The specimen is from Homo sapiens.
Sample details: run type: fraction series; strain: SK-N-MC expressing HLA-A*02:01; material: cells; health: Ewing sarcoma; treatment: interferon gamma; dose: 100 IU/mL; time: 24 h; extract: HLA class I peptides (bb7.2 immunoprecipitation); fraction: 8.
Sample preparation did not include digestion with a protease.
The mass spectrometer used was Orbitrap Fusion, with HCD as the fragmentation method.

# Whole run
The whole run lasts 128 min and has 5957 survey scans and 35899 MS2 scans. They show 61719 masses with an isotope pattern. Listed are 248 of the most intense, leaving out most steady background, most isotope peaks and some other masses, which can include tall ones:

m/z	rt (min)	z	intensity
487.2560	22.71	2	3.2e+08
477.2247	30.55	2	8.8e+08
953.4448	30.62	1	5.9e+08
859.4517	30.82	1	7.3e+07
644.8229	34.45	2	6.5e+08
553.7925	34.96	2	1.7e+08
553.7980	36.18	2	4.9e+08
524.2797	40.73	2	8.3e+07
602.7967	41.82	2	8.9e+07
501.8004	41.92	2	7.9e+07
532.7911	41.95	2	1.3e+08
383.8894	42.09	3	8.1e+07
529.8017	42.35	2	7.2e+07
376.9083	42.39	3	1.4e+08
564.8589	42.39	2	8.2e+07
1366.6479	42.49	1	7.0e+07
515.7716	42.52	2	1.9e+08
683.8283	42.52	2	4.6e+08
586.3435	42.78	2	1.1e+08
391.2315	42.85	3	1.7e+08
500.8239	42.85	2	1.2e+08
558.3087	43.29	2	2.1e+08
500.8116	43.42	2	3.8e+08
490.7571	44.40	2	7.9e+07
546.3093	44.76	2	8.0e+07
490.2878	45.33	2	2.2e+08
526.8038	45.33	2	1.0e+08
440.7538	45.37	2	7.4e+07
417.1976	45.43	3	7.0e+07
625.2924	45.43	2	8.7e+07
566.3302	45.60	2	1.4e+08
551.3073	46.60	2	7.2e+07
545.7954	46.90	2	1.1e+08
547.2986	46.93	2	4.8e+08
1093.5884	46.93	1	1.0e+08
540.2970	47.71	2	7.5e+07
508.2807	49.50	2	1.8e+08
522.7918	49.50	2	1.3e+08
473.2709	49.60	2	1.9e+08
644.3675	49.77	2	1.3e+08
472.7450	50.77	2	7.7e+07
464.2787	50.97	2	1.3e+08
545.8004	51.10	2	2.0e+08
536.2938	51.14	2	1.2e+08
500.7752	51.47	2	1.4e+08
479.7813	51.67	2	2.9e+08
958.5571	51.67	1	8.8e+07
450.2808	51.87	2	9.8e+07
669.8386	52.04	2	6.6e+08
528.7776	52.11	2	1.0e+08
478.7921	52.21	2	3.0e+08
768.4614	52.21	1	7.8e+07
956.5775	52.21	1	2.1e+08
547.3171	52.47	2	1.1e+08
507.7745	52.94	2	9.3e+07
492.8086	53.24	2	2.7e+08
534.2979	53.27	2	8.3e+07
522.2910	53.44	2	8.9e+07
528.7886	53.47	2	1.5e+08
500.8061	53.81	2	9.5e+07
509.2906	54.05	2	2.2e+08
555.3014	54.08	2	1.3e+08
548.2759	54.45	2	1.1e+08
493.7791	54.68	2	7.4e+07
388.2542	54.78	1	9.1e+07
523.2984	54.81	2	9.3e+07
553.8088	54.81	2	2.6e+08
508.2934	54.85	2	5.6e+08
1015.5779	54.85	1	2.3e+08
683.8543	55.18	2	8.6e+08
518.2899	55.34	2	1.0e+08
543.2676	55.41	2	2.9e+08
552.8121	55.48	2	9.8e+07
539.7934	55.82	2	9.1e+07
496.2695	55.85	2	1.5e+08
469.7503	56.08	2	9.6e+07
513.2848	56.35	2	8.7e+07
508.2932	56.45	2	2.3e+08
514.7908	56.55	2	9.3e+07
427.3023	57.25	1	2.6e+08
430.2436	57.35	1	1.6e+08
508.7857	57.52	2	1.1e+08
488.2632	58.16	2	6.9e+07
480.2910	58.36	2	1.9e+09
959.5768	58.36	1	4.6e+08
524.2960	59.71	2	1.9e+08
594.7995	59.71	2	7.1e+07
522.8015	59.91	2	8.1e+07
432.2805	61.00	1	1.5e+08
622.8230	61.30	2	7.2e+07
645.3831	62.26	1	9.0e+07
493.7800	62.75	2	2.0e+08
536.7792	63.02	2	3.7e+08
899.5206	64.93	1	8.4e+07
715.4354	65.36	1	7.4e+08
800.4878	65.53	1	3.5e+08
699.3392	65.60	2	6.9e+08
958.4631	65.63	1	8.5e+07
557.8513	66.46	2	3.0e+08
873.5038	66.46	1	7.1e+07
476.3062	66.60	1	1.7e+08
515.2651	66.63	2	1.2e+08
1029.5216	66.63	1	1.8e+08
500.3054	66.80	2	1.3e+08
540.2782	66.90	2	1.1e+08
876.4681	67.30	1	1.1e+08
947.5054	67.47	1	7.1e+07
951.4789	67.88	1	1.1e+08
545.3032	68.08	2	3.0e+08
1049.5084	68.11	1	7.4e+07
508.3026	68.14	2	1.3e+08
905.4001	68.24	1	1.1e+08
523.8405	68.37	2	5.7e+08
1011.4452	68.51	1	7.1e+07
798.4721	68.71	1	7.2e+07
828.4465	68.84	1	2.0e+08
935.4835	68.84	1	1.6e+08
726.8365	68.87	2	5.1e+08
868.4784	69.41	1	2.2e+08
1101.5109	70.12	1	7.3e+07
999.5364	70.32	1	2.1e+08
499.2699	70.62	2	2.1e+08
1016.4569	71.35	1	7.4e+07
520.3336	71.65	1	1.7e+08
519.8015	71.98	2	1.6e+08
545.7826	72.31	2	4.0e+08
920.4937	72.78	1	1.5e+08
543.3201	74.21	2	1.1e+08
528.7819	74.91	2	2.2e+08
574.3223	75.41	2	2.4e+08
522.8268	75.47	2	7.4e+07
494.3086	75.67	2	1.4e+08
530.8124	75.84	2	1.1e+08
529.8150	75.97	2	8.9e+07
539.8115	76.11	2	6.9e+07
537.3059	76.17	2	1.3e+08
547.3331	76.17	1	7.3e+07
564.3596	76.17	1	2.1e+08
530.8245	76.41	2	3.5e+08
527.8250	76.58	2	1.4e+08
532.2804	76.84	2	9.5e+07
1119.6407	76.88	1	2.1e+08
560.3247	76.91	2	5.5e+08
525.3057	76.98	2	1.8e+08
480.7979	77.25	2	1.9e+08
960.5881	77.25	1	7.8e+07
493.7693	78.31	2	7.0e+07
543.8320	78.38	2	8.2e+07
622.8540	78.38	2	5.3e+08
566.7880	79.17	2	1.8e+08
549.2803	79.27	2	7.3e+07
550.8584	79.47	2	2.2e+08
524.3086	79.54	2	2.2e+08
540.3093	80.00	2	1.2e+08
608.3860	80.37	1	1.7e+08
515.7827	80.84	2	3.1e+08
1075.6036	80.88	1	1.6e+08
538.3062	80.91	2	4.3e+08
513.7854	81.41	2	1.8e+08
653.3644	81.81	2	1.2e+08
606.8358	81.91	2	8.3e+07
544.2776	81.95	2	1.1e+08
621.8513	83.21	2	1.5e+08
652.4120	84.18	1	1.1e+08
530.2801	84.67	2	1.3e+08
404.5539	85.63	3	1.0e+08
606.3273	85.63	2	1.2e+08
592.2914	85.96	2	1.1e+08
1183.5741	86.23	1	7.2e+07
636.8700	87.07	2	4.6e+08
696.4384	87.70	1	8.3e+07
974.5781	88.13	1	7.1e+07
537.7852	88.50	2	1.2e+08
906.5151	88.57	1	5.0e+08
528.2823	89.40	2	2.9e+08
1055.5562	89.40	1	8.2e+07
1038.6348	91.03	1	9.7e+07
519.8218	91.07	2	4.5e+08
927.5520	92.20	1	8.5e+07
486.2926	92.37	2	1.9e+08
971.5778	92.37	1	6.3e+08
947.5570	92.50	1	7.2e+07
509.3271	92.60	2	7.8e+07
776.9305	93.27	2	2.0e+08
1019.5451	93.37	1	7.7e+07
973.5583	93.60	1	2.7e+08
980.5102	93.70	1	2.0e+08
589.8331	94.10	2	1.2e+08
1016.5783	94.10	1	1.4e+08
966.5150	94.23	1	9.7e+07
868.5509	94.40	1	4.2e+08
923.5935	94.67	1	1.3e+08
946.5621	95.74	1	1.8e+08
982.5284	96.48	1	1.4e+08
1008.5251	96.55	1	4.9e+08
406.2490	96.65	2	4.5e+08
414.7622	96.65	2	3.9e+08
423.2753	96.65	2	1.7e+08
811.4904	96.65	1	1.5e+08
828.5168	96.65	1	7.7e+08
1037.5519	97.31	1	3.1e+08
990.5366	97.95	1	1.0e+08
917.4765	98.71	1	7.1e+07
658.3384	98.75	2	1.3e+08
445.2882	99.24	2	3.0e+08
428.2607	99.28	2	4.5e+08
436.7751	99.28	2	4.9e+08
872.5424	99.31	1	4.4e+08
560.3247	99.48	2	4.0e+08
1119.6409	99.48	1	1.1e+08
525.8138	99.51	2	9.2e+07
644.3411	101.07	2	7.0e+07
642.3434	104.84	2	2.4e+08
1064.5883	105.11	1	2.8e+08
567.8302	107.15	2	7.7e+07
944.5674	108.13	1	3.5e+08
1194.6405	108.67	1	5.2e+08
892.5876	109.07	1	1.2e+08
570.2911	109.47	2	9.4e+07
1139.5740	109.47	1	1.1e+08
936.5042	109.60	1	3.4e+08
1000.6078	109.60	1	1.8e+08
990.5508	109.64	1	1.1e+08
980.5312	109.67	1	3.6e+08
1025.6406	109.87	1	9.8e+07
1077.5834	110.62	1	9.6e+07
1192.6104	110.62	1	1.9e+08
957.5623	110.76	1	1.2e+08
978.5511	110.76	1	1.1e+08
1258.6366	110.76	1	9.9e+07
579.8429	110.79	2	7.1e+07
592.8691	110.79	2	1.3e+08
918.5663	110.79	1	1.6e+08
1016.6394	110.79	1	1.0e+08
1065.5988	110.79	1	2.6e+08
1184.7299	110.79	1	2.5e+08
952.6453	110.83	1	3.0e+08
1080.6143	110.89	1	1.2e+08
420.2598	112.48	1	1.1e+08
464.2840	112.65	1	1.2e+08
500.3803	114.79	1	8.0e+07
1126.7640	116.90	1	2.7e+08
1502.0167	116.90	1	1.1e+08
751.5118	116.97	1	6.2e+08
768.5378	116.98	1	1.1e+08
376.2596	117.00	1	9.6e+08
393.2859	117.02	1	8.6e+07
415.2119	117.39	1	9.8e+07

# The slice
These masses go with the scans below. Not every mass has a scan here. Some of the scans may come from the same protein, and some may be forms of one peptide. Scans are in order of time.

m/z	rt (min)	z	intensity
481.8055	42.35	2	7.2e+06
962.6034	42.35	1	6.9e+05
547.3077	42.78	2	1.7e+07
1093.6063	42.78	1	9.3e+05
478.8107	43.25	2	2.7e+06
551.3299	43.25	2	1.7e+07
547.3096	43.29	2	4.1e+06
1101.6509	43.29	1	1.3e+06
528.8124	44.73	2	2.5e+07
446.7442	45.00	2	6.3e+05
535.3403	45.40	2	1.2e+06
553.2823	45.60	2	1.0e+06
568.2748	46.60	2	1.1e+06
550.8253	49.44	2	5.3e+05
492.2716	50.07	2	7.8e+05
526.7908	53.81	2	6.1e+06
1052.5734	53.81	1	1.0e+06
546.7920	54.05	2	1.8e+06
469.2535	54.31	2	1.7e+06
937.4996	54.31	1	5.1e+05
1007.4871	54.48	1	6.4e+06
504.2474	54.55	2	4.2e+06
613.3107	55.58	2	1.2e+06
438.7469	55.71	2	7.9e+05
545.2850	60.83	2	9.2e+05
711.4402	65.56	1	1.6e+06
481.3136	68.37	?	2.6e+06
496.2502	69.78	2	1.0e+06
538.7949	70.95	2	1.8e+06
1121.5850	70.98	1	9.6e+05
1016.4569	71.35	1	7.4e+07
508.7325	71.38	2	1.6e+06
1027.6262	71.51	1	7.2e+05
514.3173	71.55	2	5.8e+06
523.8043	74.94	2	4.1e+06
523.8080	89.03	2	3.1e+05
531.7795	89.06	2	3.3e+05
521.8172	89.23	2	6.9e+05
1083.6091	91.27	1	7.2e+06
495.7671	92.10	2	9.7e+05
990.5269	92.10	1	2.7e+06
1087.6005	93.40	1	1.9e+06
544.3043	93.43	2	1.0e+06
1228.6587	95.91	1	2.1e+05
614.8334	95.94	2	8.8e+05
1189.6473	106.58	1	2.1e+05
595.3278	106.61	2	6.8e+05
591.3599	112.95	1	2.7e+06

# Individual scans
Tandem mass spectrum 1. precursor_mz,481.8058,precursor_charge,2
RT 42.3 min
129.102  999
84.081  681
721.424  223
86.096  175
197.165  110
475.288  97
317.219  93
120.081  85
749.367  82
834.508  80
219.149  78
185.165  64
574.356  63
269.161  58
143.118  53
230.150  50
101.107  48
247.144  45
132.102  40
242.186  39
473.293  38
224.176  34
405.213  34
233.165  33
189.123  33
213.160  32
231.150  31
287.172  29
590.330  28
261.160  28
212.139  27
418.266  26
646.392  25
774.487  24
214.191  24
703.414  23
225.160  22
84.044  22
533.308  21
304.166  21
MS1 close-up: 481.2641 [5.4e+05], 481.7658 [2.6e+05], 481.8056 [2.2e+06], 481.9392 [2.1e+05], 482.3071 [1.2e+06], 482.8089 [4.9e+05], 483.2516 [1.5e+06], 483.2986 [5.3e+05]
Assigned peaks:
ion	m/z
y_1	132.102
y_2	189.123
y_3	317.219
y_4	418.266
y_5	475.288
y_6	574.356
y_7	721.424
y_8	834.508
b_2	242.186
b_6	646.392
b_7	774.487
y_7-H2O	703.414
b_2-H2O	224.176
b_2-NH3	225.160
a_1	101.107
a_2	214.191
precursor-NH3 2+	473.293
internal GTK-H2O	269.161
internal GTK	287.172
internal FVG	304.166
internal FVGT	405.213
immonium K-NH3	84.081
immonium L/I	86.096
immonium F	120.081
Best candidate: KIFVGTKGI, 0.99

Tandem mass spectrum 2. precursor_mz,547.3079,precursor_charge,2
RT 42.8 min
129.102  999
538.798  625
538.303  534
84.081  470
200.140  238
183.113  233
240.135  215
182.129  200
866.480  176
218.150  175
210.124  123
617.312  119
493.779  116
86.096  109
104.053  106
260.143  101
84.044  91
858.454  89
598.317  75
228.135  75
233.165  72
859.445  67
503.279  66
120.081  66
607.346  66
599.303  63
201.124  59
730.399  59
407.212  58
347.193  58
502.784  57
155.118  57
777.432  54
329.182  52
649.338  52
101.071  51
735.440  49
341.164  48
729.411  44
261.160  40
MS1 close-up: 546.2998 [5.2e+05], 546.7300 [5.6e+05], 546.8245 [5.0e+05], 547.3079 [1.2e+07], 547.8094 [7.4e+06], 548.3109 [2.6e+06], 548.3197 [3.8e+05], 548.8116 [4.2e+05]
Assigned peaks:
ion	m/z
y_2	218.150
y_3	347.193
y_5	607.346
y_6	735.440
y_7	866.480
b_2	228.135
b_8 2+	502.784
y_2-NH3	201.124
y_3-H2O	329.182
b_2-H2O	210.124
b_3-H2O	341.164
b_5-NH3	617.312
b_6-H2O	729.411
b_6-NH3	730.399
b_7-H2O	858.454
b_7-NH3	859.445
b_8-H2O 2+	493.779
a_1	101.071
a_2	200.140
precursor-H2O 2+	538.303
precursor-NH3 2+	538.798
internal FI-CO	233.165
internal MK	260.143
internal FI	261.160
internal MKF	407.212
immonium E-H2O	84.044
immonium K-NH3	84.081
immonium L/I	86.096
immonium M	104.053
immonium F	120.081
Best candidate: QVMKFIEKA, 0.99

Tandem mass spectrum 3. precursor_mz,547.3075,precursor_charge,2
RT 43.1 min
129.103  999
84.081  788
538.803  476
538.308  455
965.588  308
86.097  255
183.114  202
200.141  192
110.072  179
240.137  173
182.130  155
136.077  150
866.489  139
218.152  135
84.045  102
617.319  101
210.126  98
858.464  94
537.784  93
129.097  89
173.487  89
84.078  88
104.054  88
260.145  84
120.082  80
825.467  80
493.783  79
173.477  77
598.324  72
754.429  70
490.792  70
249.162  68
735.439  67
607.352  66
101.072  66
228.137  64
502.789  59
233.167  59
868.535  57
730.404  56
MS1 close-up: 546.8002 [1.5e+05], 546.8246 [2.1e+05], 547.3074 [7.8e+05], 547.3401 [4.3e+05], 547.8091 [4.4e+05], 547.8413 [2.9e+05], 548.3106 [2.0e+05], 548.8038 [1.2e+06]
The same precursor as scan 2 and at about the same time. Shared peaks include scan 2's b_2, b_8 2+, y_2, y_5 and y_7.
Assigned peaks:
ion	m/z
y_2	218.152
y_5	607.352
y_7	866.489
b_2	228.137
b_8 2+	502.789
b_2-H2O	210.126
b_5-NH3	617.319
b_6-NH3	730.404
b_7-H2O	858.464
b_8-H2O 2+	493.783
a_1	101.072
a_2	200.141
precursor-H2O 2+	538.308
precursor-NH3 2+	538.803
immonium E-H2O	84.045
immonium K-NH3	84.081
immonium L/I	86.097
immonium M	104.054
immonium F	120.082
Best candidate: QVMKFIEKA, 0.99

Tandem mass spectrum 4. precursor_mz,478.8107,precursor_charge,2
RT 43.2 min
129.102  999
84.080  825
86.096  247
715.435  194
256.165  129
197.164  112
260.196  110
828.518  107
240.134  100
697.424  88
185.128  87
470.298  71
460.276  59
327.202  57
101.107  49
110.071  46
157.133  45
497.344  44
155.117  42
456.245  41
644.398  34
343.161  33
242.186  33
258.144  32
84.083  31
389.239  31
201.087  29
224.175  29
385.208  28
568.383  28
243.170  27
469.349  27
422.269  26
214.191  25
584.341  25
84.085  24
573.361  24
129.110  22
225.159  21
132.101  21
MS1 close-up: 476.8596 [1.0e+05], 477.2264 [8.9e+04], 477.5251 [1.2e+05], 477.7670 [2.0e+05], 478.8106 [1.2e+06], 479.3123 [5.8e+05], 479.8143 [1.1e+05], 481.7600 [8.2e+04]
Assigned peaks:
ion	m/z
y_1	132.101
y_2	260.196
y_3	389.239
y_4	460.276
y_5	573.361
y_6	644.398
y_7	715.435
y_8	828.518
b_2	242.186
b_5	497.344
b_6	568.383
b_7	697.424
y_2-NH3	243.170
b_2-H2O	224.175
b_2-NH3	225.159
a_1	101.107
a_2	214.191
a_5	469.349
precursor-NH3 2+	470.298
internal IAA	256.165
internal AAIA	327.202
internal AIAE	385.208
immonium K-NH3	84.080
immonium L/I	86.096
Best candidate: KIAAIAEKL, 0.99

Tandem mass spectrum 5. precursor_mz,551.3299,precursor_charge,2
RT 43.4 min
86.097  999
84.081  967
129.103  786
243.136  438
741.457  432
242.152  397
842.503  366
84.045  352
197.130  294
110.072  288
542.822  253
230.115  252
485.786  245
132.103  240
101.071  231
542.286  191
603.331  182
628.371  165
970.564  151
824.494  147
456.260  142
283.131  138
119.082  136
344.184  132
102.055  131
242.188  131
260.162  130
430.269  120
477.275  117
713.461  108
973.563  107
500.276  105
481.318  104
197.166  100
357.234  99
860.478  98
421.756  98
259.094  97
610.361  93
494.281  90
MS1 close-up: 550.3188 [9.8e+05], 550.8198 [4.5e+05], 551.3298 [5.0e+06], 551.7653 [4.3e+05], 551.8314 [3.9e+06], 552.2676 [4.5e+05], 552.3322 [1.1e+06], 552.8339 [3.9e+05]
Assigned peaks:
ion	m/z
y_1	132.103
y_2	260.162
y_7	860.478
y_8	973.563
b_2	242.188
b_5	628.371
b_6	741.457
b_7	842.503
b_7 2+	421.756
b_8	970.564
b_8 2+	485.786
y_2-H2O	242.152
y_2-NH3	243.136
y_3-NH3	344.184
b_4-H2O	481.318
b_5-H2O	610.361
b_7-H2O	824.494
b_8-NH3 2+	477.275
a_6	713.461
precursor-NH3 2+	542.822
internal TQ	230.115
internal EE	259.094
internal LKEE	500.276
immonium E-H2O	84.045
immonium K-NH3	84.081
immonium L/I	86.097
immonium Q	101.071
immonium E	102.055
Best candidate: KLKEEITQL, 0.85; or KIKEEITQL, 0.15

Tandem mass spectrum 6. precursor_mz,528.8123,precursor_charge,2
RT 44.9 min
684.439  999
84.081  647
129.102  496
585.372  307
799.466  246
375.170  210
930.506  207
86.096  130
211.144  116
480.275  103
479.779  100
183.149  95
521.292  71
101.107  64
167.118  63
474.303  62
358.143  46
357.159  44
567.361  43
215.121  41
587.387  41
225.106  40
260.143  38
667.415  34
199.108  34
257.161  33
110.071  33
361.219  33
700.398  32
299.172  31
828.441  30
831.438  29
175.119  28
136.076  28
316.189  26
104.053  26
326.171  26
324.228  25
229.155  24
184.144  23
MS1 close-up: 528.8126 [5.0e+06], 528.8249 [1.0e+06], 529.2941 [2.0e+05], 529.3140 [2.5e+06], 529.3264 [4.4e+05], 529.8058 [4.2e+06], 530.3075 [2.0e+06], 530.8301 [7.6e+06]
Assigned peaks: nothing assigned
Best candidate: no peptide assigned
Seems to contain ions of: KMDPIISRV (2+, m/z 529.81): b_2 260.143, y_3 361.219, b_3 375.170, y_4 474.303, y_5 587.387, y_6 684.439, y_7 799.466, y_8 930.506

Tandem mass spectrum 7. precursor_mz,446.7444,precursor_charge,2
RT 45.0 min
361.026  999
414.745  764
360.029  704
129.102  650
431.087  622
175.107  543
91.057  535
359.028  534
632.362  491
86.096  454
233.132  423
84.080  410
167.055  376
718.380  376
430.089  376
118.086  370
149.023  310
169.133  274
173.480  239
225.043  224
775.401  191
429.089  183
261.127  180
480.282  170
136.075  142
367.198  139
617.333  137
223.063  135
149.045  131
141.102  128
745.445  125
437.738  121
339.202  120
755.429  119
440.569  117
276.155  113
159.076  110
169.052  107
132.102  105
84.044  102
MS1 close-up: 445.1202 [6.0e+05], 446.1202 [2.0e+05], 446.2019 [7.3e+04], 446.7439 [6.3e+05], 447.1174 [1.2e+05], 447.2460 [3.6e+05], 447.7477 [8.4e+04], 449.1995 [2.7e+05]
Assigned peaks:
ion	m/z
y_1	118.086
y_2	175.107
y_3	276.155
y_6	632.362
y_7	745.445
b_2	261.127
b_5	617.333
b_6	718.380
b_7	775.401
a_2	233.132
precursor-CH4SO 2+	414.745
precursor-H2O 2+	437.738
immonium K-NH3	84.080
immonium L/I	86.096
Best candidate: M[Oxidation]LDKLTGV, 0.99

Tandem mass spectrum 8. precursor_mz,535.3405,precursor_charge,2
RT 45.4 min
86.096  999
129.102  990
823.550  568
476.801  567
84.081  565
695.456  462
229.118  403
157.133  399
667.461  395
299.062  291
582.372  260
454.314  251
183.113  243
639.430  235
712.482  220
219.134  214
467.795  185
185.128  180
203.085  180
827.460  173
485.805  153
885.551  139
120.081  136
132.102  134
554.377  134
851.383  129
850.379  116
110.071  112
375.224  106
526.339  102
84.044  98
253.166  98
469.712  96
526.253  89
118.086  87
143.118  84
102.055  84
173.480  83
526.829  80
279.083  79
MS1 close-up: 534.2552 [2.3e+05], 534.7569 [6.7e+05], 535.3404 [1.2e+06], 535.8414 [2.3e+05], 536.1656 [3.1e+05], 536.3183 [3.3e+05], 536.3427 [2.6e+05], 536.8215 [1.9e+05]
Assigned peaks:
ion	m/z
y_1	118.086
y_3	375.224
y_7	885.551
b_2	185.128
b_4	454.314
b_5	582.372
b_6	695.456
b_7	823.550
b_8 2+	476.801
y_2-H2O	229.118
b_8-H2O 2+	467.795
a_2	157.133
a_5	554.377
a_6	667.461
precursor-H2O 2+	526.339
precursor-NH3 2+	526.829
immonium E-H2O	84.044
immonium K-NH3	84.081
immonium L/I	86.096
immonium E	102.055
Best candidate: ALLRQIKEV, 0.85; or ALLRQLKEV, 0.15

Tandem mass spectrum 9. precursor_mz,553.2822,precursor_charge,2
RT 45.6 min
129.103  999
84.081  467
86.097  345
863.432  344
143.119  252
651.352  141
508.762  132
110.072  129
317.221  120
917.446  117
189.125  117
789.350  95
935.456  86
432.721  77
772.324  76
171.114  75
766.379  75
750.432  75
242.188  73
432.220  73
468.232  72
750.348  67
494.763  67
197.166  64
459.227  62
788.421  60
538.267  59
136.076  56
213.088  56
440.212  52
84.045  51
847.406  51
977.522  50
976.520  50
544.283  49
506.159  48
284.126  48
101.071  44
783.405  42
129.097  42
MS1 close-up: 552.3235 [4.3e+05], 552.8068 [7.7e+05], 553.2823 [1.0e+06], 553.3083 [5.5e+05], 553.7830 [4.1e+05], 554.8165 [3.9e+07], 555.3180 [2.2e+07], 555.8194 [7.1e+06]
Assigned peaks:
ion	m/z
y_2	189.125
y_3	317.221
y_7	788.421
y_8	935.456
y_8 2+	468.232
b_2	171.114
b_7	789.350
b_8	917.446
b_8 2+	459.227
b_9 2+	508.762
b_7-NH3	772.324
a_2	143.119
precursor-H2O 2+	544.283
internal M[Oxidation]DNE	506.159
immonium E-H2O	84.045
immonium K-NH3	84.081
immonium L/I	86.097
Best candidate: GLM[Oxidation]DNEIKVA, 0.99
Likely also present: KLPDAYERL (2+, m/z 552.81): b_2 242.188, y_5 651.352, y_6 766.379, y_7 863.432, y_8 976.520

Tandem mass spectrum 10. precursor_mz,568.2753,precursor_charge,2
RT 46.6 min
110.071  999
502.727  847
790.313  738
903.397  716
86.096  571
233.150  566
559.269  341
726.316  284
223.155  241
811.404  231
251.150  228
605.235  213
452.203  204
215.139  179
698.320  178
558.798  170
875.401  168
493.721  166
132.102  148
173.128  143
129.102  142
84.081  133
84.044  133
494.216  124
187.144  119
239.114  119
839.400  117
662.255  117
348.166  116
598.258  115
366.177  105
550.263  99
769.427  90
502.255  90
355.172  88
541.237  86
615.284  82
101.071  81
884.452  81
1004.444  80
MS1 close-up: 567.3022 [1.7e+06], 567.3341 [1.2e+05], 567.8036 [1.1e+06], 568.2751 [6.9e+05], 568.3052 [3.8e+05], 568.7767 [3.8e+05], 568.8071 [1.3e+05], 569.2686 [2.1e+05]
Assigned peaks:
ion	m/z
y_1	132.102
y_2	233.150
b_5	605.235
b_6	662.255
b_7	790.313
b_8	903.397
b_8 2+	452.203
b_9	1004.444
b_9 2+	502.727
y_2-H2O	215.139
b_3-CH4SO	355.172
b_5-CH4SO	541.237
b_6-CH4SO	598.258
b_7-CH4SO	726.316
b_8-CH4SO	839.400
b_9-H2O 2+	493.721
b_9-NH3 2+	494.216
a_8	875.401
precursor-H2O 2+	559.269
immonium E-H2O	84.044
immonium L/I	86.096
immonium Q	101.071
Best candidate: RM[Oxidation]DGEGQLTL, 0.99

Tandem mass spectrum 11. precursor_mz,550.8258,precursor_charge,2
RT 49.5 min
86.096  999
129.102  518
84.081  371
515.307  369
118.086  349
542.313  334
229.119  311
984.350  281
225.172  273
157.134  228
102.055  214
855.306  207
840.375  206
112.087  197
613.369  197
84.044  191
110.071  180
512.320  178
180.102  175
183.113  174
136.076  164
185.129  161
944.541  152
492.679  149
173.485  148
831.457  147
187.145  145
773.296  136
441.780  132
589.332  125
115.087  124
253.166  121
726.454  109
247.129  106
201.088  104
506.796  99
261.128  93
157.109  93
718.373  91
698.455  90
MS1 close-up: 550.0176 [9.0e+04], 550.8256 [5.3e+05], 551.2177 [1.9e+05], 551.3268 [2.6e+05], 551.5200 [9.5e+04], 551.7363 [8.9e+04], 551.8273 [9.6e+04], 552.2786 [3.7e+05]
Assigned peaks:
ion	m/z
y_5	589.332
y_6	718.373
y_7	831.457
y_8	944.541
b_4	512.320
b_5	613.369
b_6	726.454
b_7 2+	441.780
y_2-H2O	201.088
b_2-NH3	253.166
a_6	698.455
precursor-NH3 2+	542.313
immonium E-H2O	84.044
immonium L/I	86.096
immonium E	102.055
immonium R-NH3	112.087
Best candidate: RLLETLREA, 0.99

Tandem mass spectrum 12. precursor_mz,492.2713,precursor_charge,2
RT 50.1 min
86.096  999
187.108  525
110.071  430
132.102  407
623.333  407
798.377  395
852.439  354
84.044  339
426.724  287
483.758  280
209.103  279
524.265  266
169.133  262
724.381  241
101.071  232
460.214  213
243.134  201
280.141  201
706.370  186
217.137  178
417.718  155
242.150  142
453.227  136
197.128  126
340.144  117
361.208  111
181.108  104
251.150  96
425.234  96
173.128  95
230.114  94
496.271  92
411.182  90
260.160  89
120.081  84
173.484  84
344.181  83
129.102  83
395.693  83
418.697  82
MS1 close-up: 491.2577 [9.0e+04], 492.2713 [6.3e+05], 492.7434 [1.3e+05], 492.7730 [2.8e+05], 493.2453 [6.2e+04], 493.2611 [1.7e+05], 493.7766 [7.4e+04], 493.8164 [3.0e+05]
Assigned peaks:
ion	m/z
y_1	132.102
y_2	260.160
y_3	361.208
b_4	453.227
b_5	524.265
b_6	623.333
b_7	724.381
b_8	852.439
b_8 2+	426.724
y_2-H2O	242.150
y_2-NH3	243.134
y_3-NH3	344.181
b_7-H2O	706.370
b_8-H2O 2+	417.718
a_2	217.137
a_4	425.234
a_5	496.271
precursor-NH3 2+	483.758
internal AH-CO	181.108
internal AH	209.103
internal TQ	230.114
internal AHA	280.141
internal MAH	340.144
internal MAHA	411.182
immonium Q-NH3	84.044
immonium L/I	86.096
immonium Q	101.071
immonium H	110.071
Best candidate: LMAHAVTQL, 0.99

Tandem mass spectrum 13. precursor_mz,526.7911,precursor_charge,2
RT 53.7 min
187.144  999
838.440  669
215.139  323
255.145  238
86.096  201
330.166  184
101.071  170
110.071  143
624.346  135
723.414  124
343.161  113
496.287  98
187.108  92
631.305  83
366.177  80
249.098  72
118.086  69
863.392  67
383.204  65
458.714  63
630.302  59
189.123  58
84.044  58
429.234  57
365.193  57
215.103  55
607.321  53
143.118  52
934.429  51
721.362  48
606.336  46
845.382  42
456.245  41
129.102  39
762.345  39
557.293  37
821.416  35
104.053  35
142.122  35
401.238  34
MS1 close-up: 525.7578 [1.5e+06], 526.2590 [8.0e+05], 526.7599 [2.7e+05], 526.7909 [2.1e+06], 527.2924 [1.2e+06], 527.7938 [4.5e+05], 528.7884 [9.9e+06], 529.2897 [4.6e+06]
Assigned peaks:
ion	m/z
y_1	118.086
y_2	255.145
y_3	383.204
y_4	496.287
y_5	624.346
y_6	723.414
y_7	838.440
b_2	215.139
b_3	330.166
b_4	429.234
b_5	557.293
y_3-H2O	365.193
y_3-NH3	366.177
y_5-NH3	607.321
y_7-NH3	821.416
a_2	187.144
a_4	401.238
internal DV-CO	187.108
internal DV	215.103
internal DVQ	343.161
internal LDVQ	456.245
immonium Q-NH3	84.044
immonium L/I	86.096
immonium Q	101.071
immonium H	110.071
Best candidate: TLDVQIQHV, 0.99

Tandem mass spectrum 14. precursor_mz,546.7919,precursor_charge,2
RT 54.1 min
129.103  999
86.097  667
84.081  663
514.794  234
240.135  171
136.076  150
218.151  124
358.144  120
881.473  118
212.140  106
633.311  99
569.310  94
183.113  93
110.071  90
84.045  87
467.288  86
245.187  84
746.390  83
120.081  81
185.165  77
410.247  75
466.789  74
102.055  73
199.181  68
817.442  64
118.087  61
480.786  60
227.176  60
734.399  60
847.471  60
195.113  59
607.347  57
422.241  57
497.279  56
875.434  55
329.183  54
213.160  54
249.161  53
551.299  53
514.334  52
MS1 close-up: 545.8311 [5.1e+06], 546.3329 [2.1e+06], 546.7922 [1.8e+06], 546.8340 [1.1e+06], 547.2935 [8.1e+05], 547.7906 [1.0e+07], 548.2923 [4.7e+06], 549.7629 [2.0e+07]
Assigned peaks:
ion	m/z
y_2	218.151
y_5	607.347
b_3	358.144
b_5	633.311
b_6	746.390
b_7	875.434
y_3-H2O	329.183
b_4-CH4SO	422.241
b_5-CH4SO	569.310
a_1	84.045
a_2	183.113
precursor-CH4SO 2+	514.794
immonium K-NH3	84.081
immonium L/I	86.097
immonium E	102.055
immonium F	120.081
Best candidate: [Gln->pyro-Glu]-QVM[Oxidation]KFIEKA, 0.99

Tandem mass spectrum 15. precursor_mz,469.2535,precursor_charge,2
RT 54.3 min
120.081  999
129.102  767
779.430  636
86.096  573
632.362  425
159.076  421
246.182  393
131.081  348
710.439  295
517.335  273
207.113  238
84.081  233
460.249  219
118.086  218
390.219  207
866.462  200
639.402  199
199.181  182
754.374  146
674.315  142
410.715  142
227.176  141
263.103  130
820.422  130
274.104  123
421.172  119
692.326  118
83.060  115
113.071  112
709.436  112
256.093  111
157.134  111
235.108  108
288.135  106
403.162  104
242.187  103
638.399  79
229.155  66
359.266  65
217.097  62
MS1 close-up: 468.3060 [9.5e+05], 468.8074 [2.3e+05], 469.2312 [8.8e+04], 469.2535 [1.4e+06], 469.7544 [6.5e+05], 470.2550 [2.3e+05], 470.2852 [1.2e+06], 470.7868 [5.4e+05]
Assigned peaks:
ion	m/z
y_1	118.086
y_2	246.182
y_3	359.266
y_5	517.335
y_6	632.362
y_7	779.430
y_7 2+	390.219
y_8	866.462
b_2	159.076
b_4	421.172
b_7	692.326
b_8	820.422
b_8 2+	410.715
y_2-NH3	229.155
b_3-H2O	288.135
b_4-H2O	403.162
b_7-H2O	674.315
a_2	131.081
precursor-H2O 2+	460.249
internal SF-CO	207.113
internal SF-H2O	217.097
internal SF	235.108
internal IK	242.187
internal DGT-H2O	256.093
internal FD	263.103
internal DGT	274.104
immonium K-NH3	84.081
immonium L/I	86.096
immonium F	120.081
Best candidate: ASFDGTIKV, 0.99

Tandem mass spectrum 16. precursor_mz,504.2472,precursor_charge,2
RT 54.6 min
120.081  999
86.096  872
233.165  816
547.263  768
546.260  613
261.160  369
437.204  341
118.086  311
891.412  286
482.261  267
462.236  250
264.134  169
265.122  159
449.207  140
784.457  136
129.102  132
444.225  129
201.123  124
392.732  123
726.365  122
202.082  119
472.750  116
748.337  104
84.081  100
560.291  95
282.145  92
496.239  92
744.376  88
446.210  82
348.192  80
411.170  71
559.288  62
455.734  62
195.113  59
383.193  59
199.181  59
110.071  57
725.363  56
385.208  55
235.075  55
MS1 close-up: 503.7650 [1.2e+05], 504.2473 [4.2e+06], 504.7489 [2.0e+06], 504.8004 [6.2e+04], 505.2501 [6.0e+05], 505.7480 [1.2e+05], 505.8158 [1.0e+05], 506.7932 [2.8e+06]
Assigned peaks:
ion	m/z
y_1	118.086
y_2	265.122
y_4	449.207
y_5	546.260
b_2	261.160
b_3	348.192
b_4	462.236
b_5	559.288
y_2-CH4SO	201.123
y_4-CH4SO	385.208
y_5-CH4SO	482.261
b_4-H2O	444.225
b_7-H2O	725.363
a_2	233.165
internal PP	195.113
internal SN	202.082
internal SM[Oxidation]	235.075
internal PPS-H2O	264.134
internal PPS	282.145
immonium L/I	86.096
immonium F	120.081
Best candidate: FISNPPSM[Oxidation]V, 0.99

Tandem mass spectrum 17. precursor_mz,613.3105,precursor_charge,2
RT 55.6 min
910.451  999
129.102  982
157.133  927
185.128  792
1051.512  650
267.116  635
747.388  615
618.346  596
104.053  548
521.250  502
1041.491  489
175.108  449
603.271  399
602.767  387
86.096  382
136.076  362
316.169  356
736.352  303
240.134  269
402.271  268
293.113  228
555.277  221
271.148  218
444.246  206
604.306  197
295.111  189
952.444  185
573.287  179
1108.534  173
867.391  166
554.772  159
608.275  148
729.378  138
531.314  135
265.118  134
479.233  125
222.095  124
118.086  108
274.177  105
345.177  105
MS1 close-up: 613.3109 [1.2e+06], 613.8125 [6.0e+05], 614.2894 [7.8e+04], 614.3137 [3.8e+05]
Assigned peaks:
ion	m/z
y_1	118.086
y_2	175.108
y_3	274.177
y_4	402.271
y_5	531.314
y_6	618.346
y_7	747.388
y_8	910.451
y_9	1041.491
y_9 2+	521.250
b_2	185.128
b_3	316.169
b_4	479.233
b_5	608.275
b_8	952.444
b_9	1051.512
b_10	1108.534
b_10 2+	554.772
y_7-H2O	729.378
a_2	157.133
precursor-H2O 2+	604.306
internal YE-CO	265.118
internal MY-CO	267.116
internal YE	293.113
internal MY	295.111
internal SEK	345.177
internal SEKV	444.246
immonium L/I	86.096
immonium M	104.053
immonium Y	136.076
Best candidate: ALMYESEKVGV, 0.99

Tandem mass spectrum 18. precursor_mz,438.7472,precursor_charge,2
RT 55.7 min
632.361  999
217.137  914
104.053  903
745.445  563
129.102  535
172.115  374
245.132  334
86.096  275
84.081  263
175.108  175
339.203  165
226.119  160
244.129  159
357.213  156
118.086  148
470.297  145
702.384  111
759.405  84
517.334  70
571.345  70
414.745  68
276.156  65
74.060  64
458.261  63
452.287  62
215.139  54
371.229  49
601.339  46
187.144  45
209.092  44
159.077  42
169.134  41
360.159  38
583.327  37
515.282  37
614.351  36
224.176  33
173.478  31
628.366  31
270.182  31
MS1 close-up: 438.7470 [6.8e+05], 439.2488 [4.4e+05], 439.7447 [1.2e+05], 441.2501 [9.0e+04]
Against scan 7, this peptide measures about 15.99 Da lighter. Recurring here: scan 7's y_1, y_2, y_3, y_6 and y_7. Moved by the same mass: that scan's b_2 to 245.132, b_5 to 601.339, b_6 to 702.384, b_7 to 759.405.
Assigned peaks:
ion	m/z
y_1	118.086
y_2	175.108
y_3	276.156
y_5	517.334
y_6	632.361
y_7	745.445
b_2	245.132
b_3	360.159
b_5	601.339
b_6	702.384
b_7	759.405
y_4-H2O	371.229
y_6-H2O	614.351
b_5-H2O	583.327
a_2	217.137
internal TG	159.077
internal LT-CO	187.144
internal LT	215.139
internal DK	244.129
internal LDK	357.213
internal DKLT	458.261
internal LDKL	470.297
immonium T	74.060
immonium K-NH3	84.081
immonium L/I	86.096
immonium M	104.053
Best candidate: MLDKLTGV, 0.99

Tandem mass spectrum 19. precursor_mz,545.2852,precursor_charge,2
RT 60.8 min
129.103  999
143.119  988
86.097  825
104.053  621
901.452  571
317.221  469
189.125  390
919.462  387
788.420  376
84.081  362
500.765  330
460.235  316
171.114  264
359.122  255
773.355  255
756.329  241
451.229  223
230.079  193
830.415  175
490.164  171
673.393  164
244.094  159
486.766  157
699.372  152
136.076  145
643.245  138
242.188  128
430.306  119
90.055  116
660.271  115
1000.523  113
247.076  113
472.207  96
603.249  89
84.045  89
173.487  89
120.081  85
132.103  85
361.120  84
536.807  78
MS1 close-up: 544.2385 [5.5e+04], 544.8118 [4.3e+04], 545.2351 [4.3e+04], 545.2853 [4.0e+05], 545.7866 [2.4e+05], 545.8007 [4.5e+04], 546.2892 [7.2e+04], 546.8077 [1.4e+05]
Relative to scan 9, the neutral mass is about 15.99 Da lighter. The peaks in common include scan 9's b_2, y_2, y_3 and y_7. Shifted by that mass, divided by the ion's charge: scan 9's b_7 to 773.355, b_8 to 901.452, b_8 2+ to 451.229, b_9 2+ to 500.765, y_8 to 919.462.
Assigned peaks:
ion	m/z
y_1	90.055
y_2	189.125
y_3	317.221
y_4	430.306
y_6	673.393
y_7	788.420
y_8	919.462
y_8 2+	460.235
b_2	171.114
b_6	660.271
b_7	773.355
b_8	901.452
b_8 2+	451.229
b_9	1000.523
b_9 2+	500.765
b_6-NH3	643.245
b_7-NH3	756.329
a_2	143.119
internal DN	230.079
internal IK	242.188
internal NE	244.094
internal MD	247.076
internal DNE	359.122
internal MDN	361.120
internal DNEI	472.207
internal MDNE	490.164
immonium E-H2O	84.045
immonium K-NH3	84.081
immonium L/I	86.097
immonium M	104.053
Best candidate: GLMDNEIKVA, 0.99

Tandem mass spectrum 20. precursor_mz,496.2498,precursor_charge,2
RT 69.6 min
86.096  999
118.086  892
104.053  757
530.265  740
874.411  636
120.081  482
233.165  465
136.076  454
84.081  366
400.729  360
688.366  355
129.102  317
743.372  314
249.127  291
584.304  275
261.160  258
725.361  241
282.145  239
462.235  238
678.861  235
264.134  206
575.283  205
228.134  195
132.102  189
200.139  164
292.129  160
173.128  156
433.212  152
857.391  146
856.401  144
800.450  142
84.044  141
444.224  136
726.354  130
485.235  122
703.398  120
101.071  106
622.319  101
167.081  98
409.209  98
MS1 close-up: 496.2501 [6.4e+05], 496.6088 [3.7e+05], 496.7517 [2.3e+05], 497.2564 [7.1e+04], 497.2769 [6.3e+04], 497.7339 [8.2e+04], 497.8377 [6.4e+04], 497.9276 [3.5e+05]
Against scan 16, this peptide measures about 15.99 Da lighter. Recurring here: scan 16's b_2, b_4 and y_1. Moved by the same mass: scan 16's y_2 to 249.127, y_4 to 433.212, y_5 to 530.265.
Assigned peaks:
ion	m/z
y_1	118.086
y_2	249.127
y_4	433.212
y_5	530.265
b_2	261.160
b_4	462.235
b_7	743.372
b_8	874.411
b_4-H2O	444.224
b_7-H2O	725.361
b_8-H2O	856.401
b_8-NH3	857.391
a_2	233.165
internal PPS-H2O	264.134
internal PPS	282.145
immonium L/I	86.096
immonium M	104.053
immonium F	120.081
Best candidate: FISNPPSMV, 0.99

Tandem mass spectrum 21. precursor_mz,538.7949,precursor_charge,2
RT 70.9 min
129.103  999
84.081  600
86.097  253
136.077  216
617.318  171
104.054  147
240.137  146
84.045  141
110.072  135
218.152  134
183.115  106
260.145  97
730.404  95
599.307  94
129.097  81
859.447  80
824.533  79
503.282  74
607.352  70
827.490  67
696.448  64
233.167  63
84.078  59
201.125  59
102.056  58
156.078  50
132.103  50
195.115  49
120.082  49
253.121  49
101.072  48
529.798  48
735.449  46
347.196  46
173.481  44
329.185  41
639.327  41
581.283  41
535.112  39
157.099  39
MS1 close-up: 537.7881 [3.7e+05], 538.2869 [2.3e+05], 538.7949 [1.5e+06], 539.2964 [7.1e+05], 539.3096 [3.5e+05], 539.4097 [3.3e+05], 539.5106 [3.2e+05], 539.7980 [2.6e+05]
Relative to scan 14, this peptide measures about 15.99 Da lighter. Shared peaks include scan 14's y_2 and y_5. Shifted by that mass: scan 14's b_5 to 617.318, b_6 to 730.404, b_7 to 859.447.
Assigned peaks:
ion	m/z
y_2	218.152
y_3	347.196
y_5	607.352
y_6	735.449
b_5	617.318
b_6	730.404
b_7	859.447
y_2-NH3	201.125
y_3-H2O	329.185
b_5-H2O	599.307
a_1	84.045
a_2	183.115
precursor-H2O 2+	529.798
immonium K-NH3	84.081
immonium L/I	86.097
immonium Q	101.072
immonium E	102.056
immonium M	104.054
immonium F	120.082
Best candidate: [Gln->pyro-Glu]-QVMKFIEKA, 0.99

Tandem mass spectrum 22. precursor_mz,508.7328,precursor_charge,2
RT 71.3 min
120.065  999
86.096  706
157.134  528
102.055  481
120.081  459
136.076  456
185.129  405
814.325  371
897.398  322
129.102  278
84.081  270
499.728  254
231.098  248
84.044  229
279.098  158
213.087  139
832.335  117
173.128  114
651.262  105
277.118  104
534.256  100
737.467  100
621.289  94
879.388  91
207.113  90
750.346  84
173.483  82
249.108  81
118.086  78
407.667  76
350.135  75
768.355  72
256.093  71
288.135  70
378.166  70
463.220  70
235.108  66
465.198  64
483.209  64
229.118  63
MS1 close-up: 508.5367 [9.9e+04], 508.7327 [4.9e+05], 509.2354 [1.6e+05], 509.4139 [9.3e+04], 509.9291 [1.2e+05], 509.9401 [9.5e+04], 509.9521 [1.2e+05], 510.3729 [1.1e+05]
Assigned peaks:
ion	m/z
y_1	120.065
y_2	249.108
y_4	483.209
y_7	832.335
b_2	185.129
b_4	463.220
b_5	534.256
b_6	621.289
b_7	768.355
b_8	897.398
y_1-H2O	102.055
y_2-H2O	231.098
y_3-H2O	378.166
y_4-H2O	465.198
y_6-H2O	651.262
y_7-H2O	814.325
b_7-H2O	750.346
b_8-H2O	879.388
a_2	157.134
precursor-H2O 2+	499.728
internal SF-CO	207.113
internal SF	235.108
internal FE	277.118
internal YD	279.098
internal YDA	350.135
immonium E-H2O	84.044
immonium L/I	86.096
immonium F	120.081
immonium Y	136.076
Best candidate: ALYDASFET, 0.99

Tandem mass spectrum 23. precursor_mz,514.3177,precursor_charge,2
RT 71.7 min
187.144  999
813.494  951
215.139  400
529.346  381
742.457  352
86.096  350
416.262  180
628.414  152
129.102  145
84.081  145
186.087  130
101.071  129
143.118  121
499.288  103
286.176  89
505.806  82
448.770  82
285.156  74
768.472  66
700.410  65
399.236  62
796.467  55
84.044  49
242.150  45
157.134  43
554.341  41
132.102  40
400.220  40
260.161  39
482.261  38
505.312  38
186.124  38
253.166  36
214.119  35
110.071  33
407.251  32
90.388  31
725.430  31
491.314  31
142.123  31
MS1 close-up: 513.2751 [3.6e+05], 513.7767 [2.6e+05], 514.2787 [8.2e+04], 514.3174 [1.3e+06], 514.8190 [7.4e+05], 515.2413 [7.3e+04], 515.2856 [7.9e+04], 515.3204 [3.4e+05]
Assigned peaks:
ion	m/z
y_1	132.102
y_2	260.161
y_3	416.262
y_4	529.346
y_5	628.414
y_6	742.457
y_7	813.494
y_7 2+	407.251
b_2	215.139
b_3	286.176
b_4	400.220
b_5	499.288
b_7	768.472
b_8 2+	448.770
y_2-H2O	242.150
y_3-NH3	399.236
y_6-NH3	725.430
y_7-NH3	796.467
b_5-NH3	482.261
a_2	187.144
precursor-H2O 2+	505.312
precursor-NH3 2+	505.806
internal AN	186.087
internal NV-CO	186.124
internal NV	214.119
internal ANV	285.156
immonium Q-NH3	84.044
immonium L/I	86.096
immonium Q	101.071
Best candidate: TLANVIRQL, 0.99

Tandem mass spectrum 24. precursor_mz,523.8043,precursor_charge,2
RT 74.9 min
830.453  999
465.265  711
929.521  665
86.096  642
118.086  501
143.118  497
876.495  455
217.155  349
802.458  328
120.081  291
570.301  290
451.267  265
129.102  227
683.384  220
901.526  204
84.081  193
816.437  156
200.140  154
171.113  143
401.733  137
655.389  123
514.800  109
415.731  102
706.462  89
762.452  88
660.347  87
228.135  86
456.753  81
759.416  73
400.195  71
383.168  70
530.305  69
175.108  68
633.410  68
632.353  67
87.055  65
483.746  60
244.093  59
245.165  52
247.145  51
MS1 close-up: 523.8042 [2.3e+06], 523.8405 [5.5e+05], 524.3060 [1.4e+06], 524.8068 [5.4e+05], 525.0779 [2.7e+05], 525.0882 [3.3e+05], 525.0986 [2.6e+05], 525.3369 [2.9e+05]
Assigned peaks:
ion	m/z
y_1	118.086
y_2	217.155
y_5	633.410
y_6	762.452
y_7	876.495
b_2	171.113
b_5	570.301
b_6	683.384
b_7	830.453
b_7 2+	415.731
b_8	929.521
b_8 2+	465.265
b_8-NH3 2+	456.753
a_2	143.118
a_6	655.389
a_7	802.458
a_8	901.526
precursor-H2O 2+	514.800
internal LN-CO	200.140
internal LN	228.135
internal NE	244.093
internal FV	247.145
internal NER	400.195
immonium L/I	86.096
immonium N	87.055
immonium F	120.081
Best candidate: GLNERLFVV, 0.99

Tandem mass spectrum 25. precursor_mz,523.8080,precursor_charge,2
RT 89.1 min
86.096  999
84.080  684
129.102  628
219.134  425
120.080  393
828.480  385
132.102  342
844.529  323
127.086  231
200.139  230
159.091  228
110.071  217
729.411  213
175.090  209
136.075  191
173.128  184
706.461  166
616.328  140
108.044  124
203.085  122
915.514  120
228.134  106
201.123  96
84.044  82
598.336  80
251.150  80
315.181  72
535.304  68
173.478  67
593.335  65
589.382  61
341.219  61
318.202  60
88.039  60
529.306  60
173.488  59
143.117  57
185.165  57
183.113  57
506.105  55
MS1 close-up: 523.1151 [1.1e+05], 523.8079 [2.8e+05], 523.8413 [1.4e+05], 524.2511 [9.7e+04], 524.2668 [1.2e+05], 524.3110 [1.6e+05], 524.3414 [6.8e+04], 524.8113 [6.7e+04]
Assigned peaks:
ion	m/z
y_1	132.102
y_2	219.134
y_3	318.202
y_7	844.529
b_2	203.085
b_5	616.328
b_6	729.411
b_7	828.480
b_8	915.514
y_2-H2O	201.123
a_2	175.090
internal WK	315.181
immonium K-NH3	84.080
immonium L/I	86.096
immonium W	159.091
Best candidate: AMWKVIVSL, 0.99

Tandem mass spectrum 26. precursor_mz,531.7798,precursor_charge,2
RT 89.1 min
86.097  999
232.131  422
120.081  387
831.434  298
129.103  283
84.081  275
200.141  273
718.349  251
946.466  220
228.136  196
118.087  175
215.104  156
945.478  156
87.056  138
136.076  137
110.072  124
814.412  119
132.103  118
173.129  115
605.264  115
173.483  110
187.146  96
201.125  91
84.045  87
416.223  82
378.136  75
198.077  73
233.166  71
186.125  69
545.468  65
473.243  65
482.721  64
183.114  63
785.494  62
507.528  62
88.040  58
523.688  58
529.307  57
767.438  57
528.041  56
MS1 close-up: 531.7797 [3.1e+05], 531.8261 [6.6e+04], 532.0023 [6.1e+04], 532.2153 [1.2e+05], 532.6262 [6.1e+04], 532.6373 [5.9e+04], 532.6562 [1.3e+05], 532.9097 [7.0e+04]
Assigned peaks:
ion	m/z
y_1	118.087
y_2	232.131
b_2	228.136
b_5	605.264
b_6	718.349
b_7	831.434
b_8	945.478
y_2-NH3	215.104
b_7-CH4SO	767.438
b_7-NH3	814.412
a_1	87.056
a_2	200.141
internal TEM[Oxidation]	378.136
immonium E-H2O	84.045
immonium L/I	86.097
Best candidate: NLTEM[Oxidation]LLNV, 0.95

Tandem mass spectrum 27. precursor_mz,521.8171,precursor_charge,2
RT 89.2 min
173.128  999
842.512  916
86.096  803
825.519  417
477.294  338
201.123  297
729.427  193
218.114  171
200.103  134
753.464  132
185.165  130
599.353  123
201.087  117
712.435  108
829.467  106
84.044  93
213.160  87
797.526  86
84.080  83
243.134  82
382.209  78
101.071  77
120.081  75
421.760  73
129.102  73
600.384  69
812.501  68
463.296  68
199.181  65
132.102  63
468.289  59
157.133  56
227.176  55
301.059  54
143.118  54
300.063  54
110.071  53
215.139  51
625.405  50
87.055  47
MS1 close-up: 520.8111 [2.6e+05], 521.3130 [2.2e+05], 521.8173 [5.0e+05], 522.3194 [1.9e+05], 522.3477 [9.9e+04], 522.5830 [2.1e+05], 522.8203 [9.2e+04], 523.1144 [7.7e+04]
Assigned peaks:
ion	m/z
y_2	218.114
y_5	600.384
y_6	729.427
y_7	842.512
y_7 2+	421.760
b_2	201.123
b_5	599.353
b_6	712.435
b_7	825.519
b_8 2+	477.294
y_2-H2O	200.103
y_2-NH3	201.087
b_8-H2O 2+	468.289
a_2	173.128
a_7	797.526
internal IL-CO	199.181
internal LE-CO	215.139
internal IL	227.176
internal LE	243.134
immonium E-H2O	84.044
immonium L/I	86.096
immonium Q	101.071
Best candidate: SILERLLQA, 0.99

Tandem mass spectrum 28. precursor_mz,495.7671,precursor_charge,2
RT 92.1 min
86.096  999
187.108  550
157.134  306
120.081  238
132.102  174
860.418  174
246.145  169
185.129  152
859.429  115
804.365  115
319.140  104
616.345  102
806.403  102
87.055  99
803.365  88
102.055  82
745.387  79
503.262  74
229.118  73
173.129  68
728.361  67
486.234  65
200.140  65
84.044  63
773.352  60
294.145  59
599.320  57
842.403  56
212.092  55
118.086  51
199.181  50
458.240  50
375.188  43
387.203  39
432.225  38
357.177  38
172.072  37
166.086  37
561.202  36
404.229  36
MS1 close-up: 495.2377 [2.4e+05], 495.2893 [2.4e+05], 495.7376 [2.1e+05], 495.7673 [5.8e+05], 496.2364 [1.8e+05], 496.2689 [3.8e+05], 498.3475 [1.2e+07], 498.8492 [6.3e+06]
Assigned peaks:
ion	m/z
y_1	132.102
y_2	246.145
y_3	375.188
y_7	806.403
b_2	185.129
b_5	503.262
b_6	616.345
b_7	745.387
b_8	859.429
y_2-NH3	229.118
y_3-H2O	357.177
b_5-NH3	486.234
b_6-NH3	599.320
b_7-NH3	728.361
b_8-NH3	842.403
a_2	157.134
internal GN	172.072
internal FGN	319.140
internal LFGN	432.225
immonium E-H2O	84.044
immonium L/I	86.096
immonium N	87.055
immonium E	102.055
immonium F	120.081
Best candidate: ALFGNIENI, 0.98

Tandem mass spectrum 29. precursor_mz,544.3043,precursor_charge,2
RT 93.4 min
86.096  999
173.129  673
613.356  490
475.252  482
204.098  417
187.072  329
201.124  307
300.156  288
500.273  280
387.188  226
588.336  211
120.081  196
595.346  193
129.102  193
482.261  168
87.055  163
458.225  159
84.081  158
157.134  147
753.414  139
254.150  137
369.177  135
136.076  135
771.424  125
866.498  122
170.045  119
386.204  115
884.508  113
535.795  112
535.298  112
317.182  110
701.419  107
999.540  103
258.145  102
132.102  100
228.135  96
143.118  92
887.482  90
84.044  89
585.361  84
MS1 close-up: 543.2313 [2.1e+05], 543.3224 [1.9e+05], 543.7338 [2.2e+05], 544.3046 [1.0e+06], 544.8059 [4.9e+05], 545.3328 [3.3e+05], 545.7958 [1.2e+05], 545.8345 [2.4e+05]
Assigned peaks:
ion	m/z
y_2	204.098
y_3	317.182
y_5	475.252
y_6	588.336
y_7	701.419
y_9	887.482
b_2	201.124
b_3	258.145
b_4	387.188
b_5	500.273
b_6	613.356
b_8	771.424
b_9	884.508
y_2-NH3	187.072
y_3-NH3	300.156
y_5-NH3	458.225
b_4-H2O	369.177
b_5-H2O	482.261
b_6-H2O	595.346
b_8-H2O	753.414
b_9-H2O	866.498
a_2	173.129
a_6	585.361
precursor-H2O 2+	535.298
precursor-NH3 2+	535.795
internal LN	228.135
internal GTLN	386.204
immonium E-H2O	84.044
immonium L/I	86.096
immonium N	87.055
Best candidate: SLGELIGTLNA, 0.99

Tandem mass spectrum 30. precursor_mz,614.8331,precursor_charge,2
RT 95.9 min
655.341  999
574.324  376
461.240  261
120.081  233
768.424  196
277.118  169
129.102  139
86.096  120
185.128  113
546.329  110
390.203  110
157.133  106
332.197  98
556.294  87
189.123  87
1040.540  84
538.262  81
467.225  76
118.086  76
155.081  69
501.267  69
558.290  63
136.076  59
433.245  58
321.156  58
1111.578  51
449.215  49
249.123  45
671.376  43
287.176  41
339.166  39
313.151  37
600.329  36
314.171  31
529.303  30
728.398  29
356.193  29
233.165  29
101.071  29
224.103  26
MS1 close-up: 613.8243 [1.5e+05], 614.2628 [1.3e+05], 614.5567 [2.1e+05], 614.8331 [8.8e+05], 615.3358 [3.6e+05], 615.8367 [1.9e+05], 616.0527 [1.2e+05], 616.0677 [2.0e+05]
Assigned peaks:
ion	m/z
y_1	118.086
y_2	189.123
y_5	501.267
y_6	558.290
y_7	655.341
y_8	768.424
b_2	185.128
b_3	332.197
b_4	461.240
b_5	574.324
b_6	671.376
b_7	728.398
b_10	1040.540
b_11	1111.578
a_2	157.133
a_4	433.245
a_5	546.329
internal PG	155.081
internal FE-CO	249.123
internal FE	277.118
internal PSQ	313.151
internal PGPS	339.166
internal LFE	390.203
internal PGPSQ	467.225
internal PGPSQA	538.262
immonium L/I	86.096
immonium Q	101.071
immonium F	120.081
Best candidate: ALFELPGPSQAV, 0.99

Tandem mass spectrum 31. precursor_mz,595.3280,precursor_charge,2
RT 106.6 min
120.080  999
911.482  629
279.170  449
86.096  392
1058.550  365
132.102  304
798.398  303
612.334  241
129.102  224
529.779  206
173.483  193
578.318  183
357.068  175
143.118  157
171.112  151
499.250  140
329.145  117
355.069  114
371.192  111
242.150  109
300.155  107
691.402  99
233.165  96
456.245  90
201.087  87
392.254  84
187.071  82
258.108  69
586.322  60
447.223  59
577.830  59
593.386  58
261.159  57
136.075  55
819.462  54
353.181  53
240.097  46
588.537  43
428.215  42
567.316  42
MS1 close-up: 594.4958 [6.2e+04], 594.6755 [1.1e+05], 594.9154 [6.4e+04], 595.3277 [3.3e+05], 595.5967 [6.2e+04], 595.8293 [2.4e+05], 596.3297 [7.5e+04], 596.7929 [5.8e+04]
Assigned peaks:
ion	m/z
y_1	132.102
y_2	279.170
y_3	392.254
y_5	578.318
y_6	691.402
y_7	819.462
b_2	171.112
b_3	242.150
b_4	371.192
b_5	499.250
b_6	612.334
b_8	798.398
b_9	911.482
b_10	1058.550
y_2-H2O	261.159
b_4-H2O	353.181
a_2	143.118
precursor-H2O 2+	586.322
internal GE	187.071
internal AE	201.087
internal EQ-H2O	240.097
internal EQ	258.108
internal VAE	300.155
internal AEQ	329.145
internal VAEQ	428.215
internal GELF	447.223
immonium L/I	86.096
immonium F	120.080
Best candidate: AVAEQIGELFI, 0.99

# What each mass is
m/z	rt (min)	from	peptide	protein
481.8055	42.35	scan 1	KIFVGTKGI	RPS4X
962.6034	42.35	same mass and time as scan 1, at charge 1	KIFVGTKGI	RPS4X
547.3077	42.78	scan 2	QVMKFIEKA	GPN1
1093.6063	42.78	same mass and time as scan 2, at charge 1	QVMKFIEKA	GPN1
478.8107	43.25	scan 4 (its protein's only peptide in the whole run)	KIAAIAEKL	POU4F1 (or a close relative) (rests on one peptide)
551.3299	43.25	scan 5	KLKEEITQL	KIF20B (or a close relative)
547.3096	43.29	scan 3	QVMKFIEKA	GPN1
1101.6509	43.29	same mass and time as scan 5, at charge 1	KLKEEITQL	KIF20B (or a close relative)
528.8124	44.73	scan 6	no label	-
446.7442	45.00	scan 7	M[Oxidation]LDKLTGV	RPS4X (or a close relative)
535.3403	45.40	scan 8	ALLRQIKEV	KIF20B (or a close relative)
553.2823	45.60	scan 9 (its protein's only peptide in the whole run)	GLM[Oxidation]DNEIKVA	TNFRSF10B (rests on one peptide)
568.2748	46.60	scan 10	RM[Oxidation]DGEGQLTL	LONP2
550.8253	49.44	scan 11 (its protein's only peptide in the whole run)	RLLETLREA	PPFIA3 (rests on one peptide)
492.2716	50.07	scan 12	LMAHAVTQL	CCT2
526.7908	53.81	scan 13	TLDVQIQHV	KIF20B
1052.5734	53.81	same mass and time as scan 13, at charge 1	TLDVQIQHV	KIF20B
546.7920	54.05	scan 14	[Gln->pyro-Glu]-QVM[Oxidation]KFIEKA	GPN1
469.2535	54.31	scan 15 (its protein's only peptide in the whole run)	ASFDGTIKV	WDR17 (rests on one peptide)
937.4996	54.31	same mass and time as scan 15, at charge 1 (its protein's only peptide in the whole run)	ASFDGTIKV	WDR17 (rests on one peptide)
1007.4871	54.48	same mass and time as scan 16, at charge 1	FISNPPSM[Oxidation]V	CCND1
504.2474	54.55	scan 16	FISNPPSM[Oxidation]V	CCND1
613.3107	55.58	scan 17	ALMYESEKVGV	SNAP29
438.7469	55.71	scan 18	MLDKLTGV	RPS4X (or a close relative)
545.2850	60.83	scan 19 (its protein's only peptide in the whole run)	GLMDNEIKVA	TNFRSF10B (rests on one peptide)
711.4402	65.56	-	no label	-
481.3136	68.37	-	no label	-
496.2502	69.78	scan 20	FISNPPSMV	CCND1
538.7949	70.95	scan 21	[Gln->pyro-Glu]-QVMKFIEKA	GPN1
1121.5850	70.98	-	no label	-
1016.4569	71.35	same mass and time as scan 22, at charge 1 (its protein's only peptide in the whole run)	ALYDASFET	DSTN (rests on one peptide)
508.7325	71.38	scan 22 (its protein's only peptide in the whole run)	ALYDASFET	DSTN (rests on one peptide)
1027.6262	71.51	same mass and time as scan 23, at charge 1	TLANVIRQL	WASF2
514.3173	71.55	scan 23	TLANVIRQL	WASF2
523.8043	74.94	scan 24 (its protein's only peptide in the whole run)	GLNERLFVV	RAPGEF3 (rests on one peptide)
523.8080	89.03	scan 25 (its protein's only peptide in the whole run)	AMWKVIVSL	CPVL (rests on one peptide)
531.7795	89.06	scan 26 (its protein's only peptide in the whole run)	NLTEM[Oxidation]LLNV	RIN3 (rests on one peptide)
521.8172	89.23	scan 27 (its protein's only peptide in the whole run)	SILERLLQA	PSMD5 (rests on one peptide)
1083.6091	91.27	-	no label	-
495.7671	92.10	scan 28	ALFGNIENI	PLEKHG3
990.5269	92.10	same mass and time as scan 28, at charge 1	ALFGNIENI	PLEKHG3
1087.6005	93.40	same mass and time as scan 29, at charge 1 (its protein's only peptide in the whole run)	SLGELIGTLNA	TPI1 (rests on one peptide)
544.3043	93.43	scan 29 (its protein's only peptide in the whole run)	SLGELIGTLNA	TPI1 (rests on one peptide)
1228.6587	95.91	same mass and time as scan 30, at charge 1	ALFELPGPSQAV	PLEKHG3
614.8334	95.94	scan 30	ALFELPGPSQAV	PLEKHG3
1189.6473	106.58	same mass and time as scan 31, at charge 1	AVAEQIGELFI	TRAF7
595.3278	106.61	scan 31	AVAEQIGELFI	TRAF7
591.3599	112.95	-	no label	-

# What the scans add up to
- Scans 1, 7 and 18: 2 peptides of Small ribosomal subunit protein eS4, X isoform (RPS4X, P62701). These scans cover residues 19-26 and 128-136 of its 263 residues. 1 of the peptides could also come from a close relative.
- Scans 5, 8 and 13: 3 peptides of Kinesin-like protein KIF20B (KIF20B, Q96Q89). These scans cover residues 218-226, 1134-1142 and 1224-1232 of its 1820 residues. 2 of the peptides could also come from a close relative.
- Scans 28 and 30: 2 peptides of Pleckstrin homology domain-containing family G member 3 (PLEKHG3, A1L390). These scans cover residues 137-145 and 785-796 of its 1219 residues.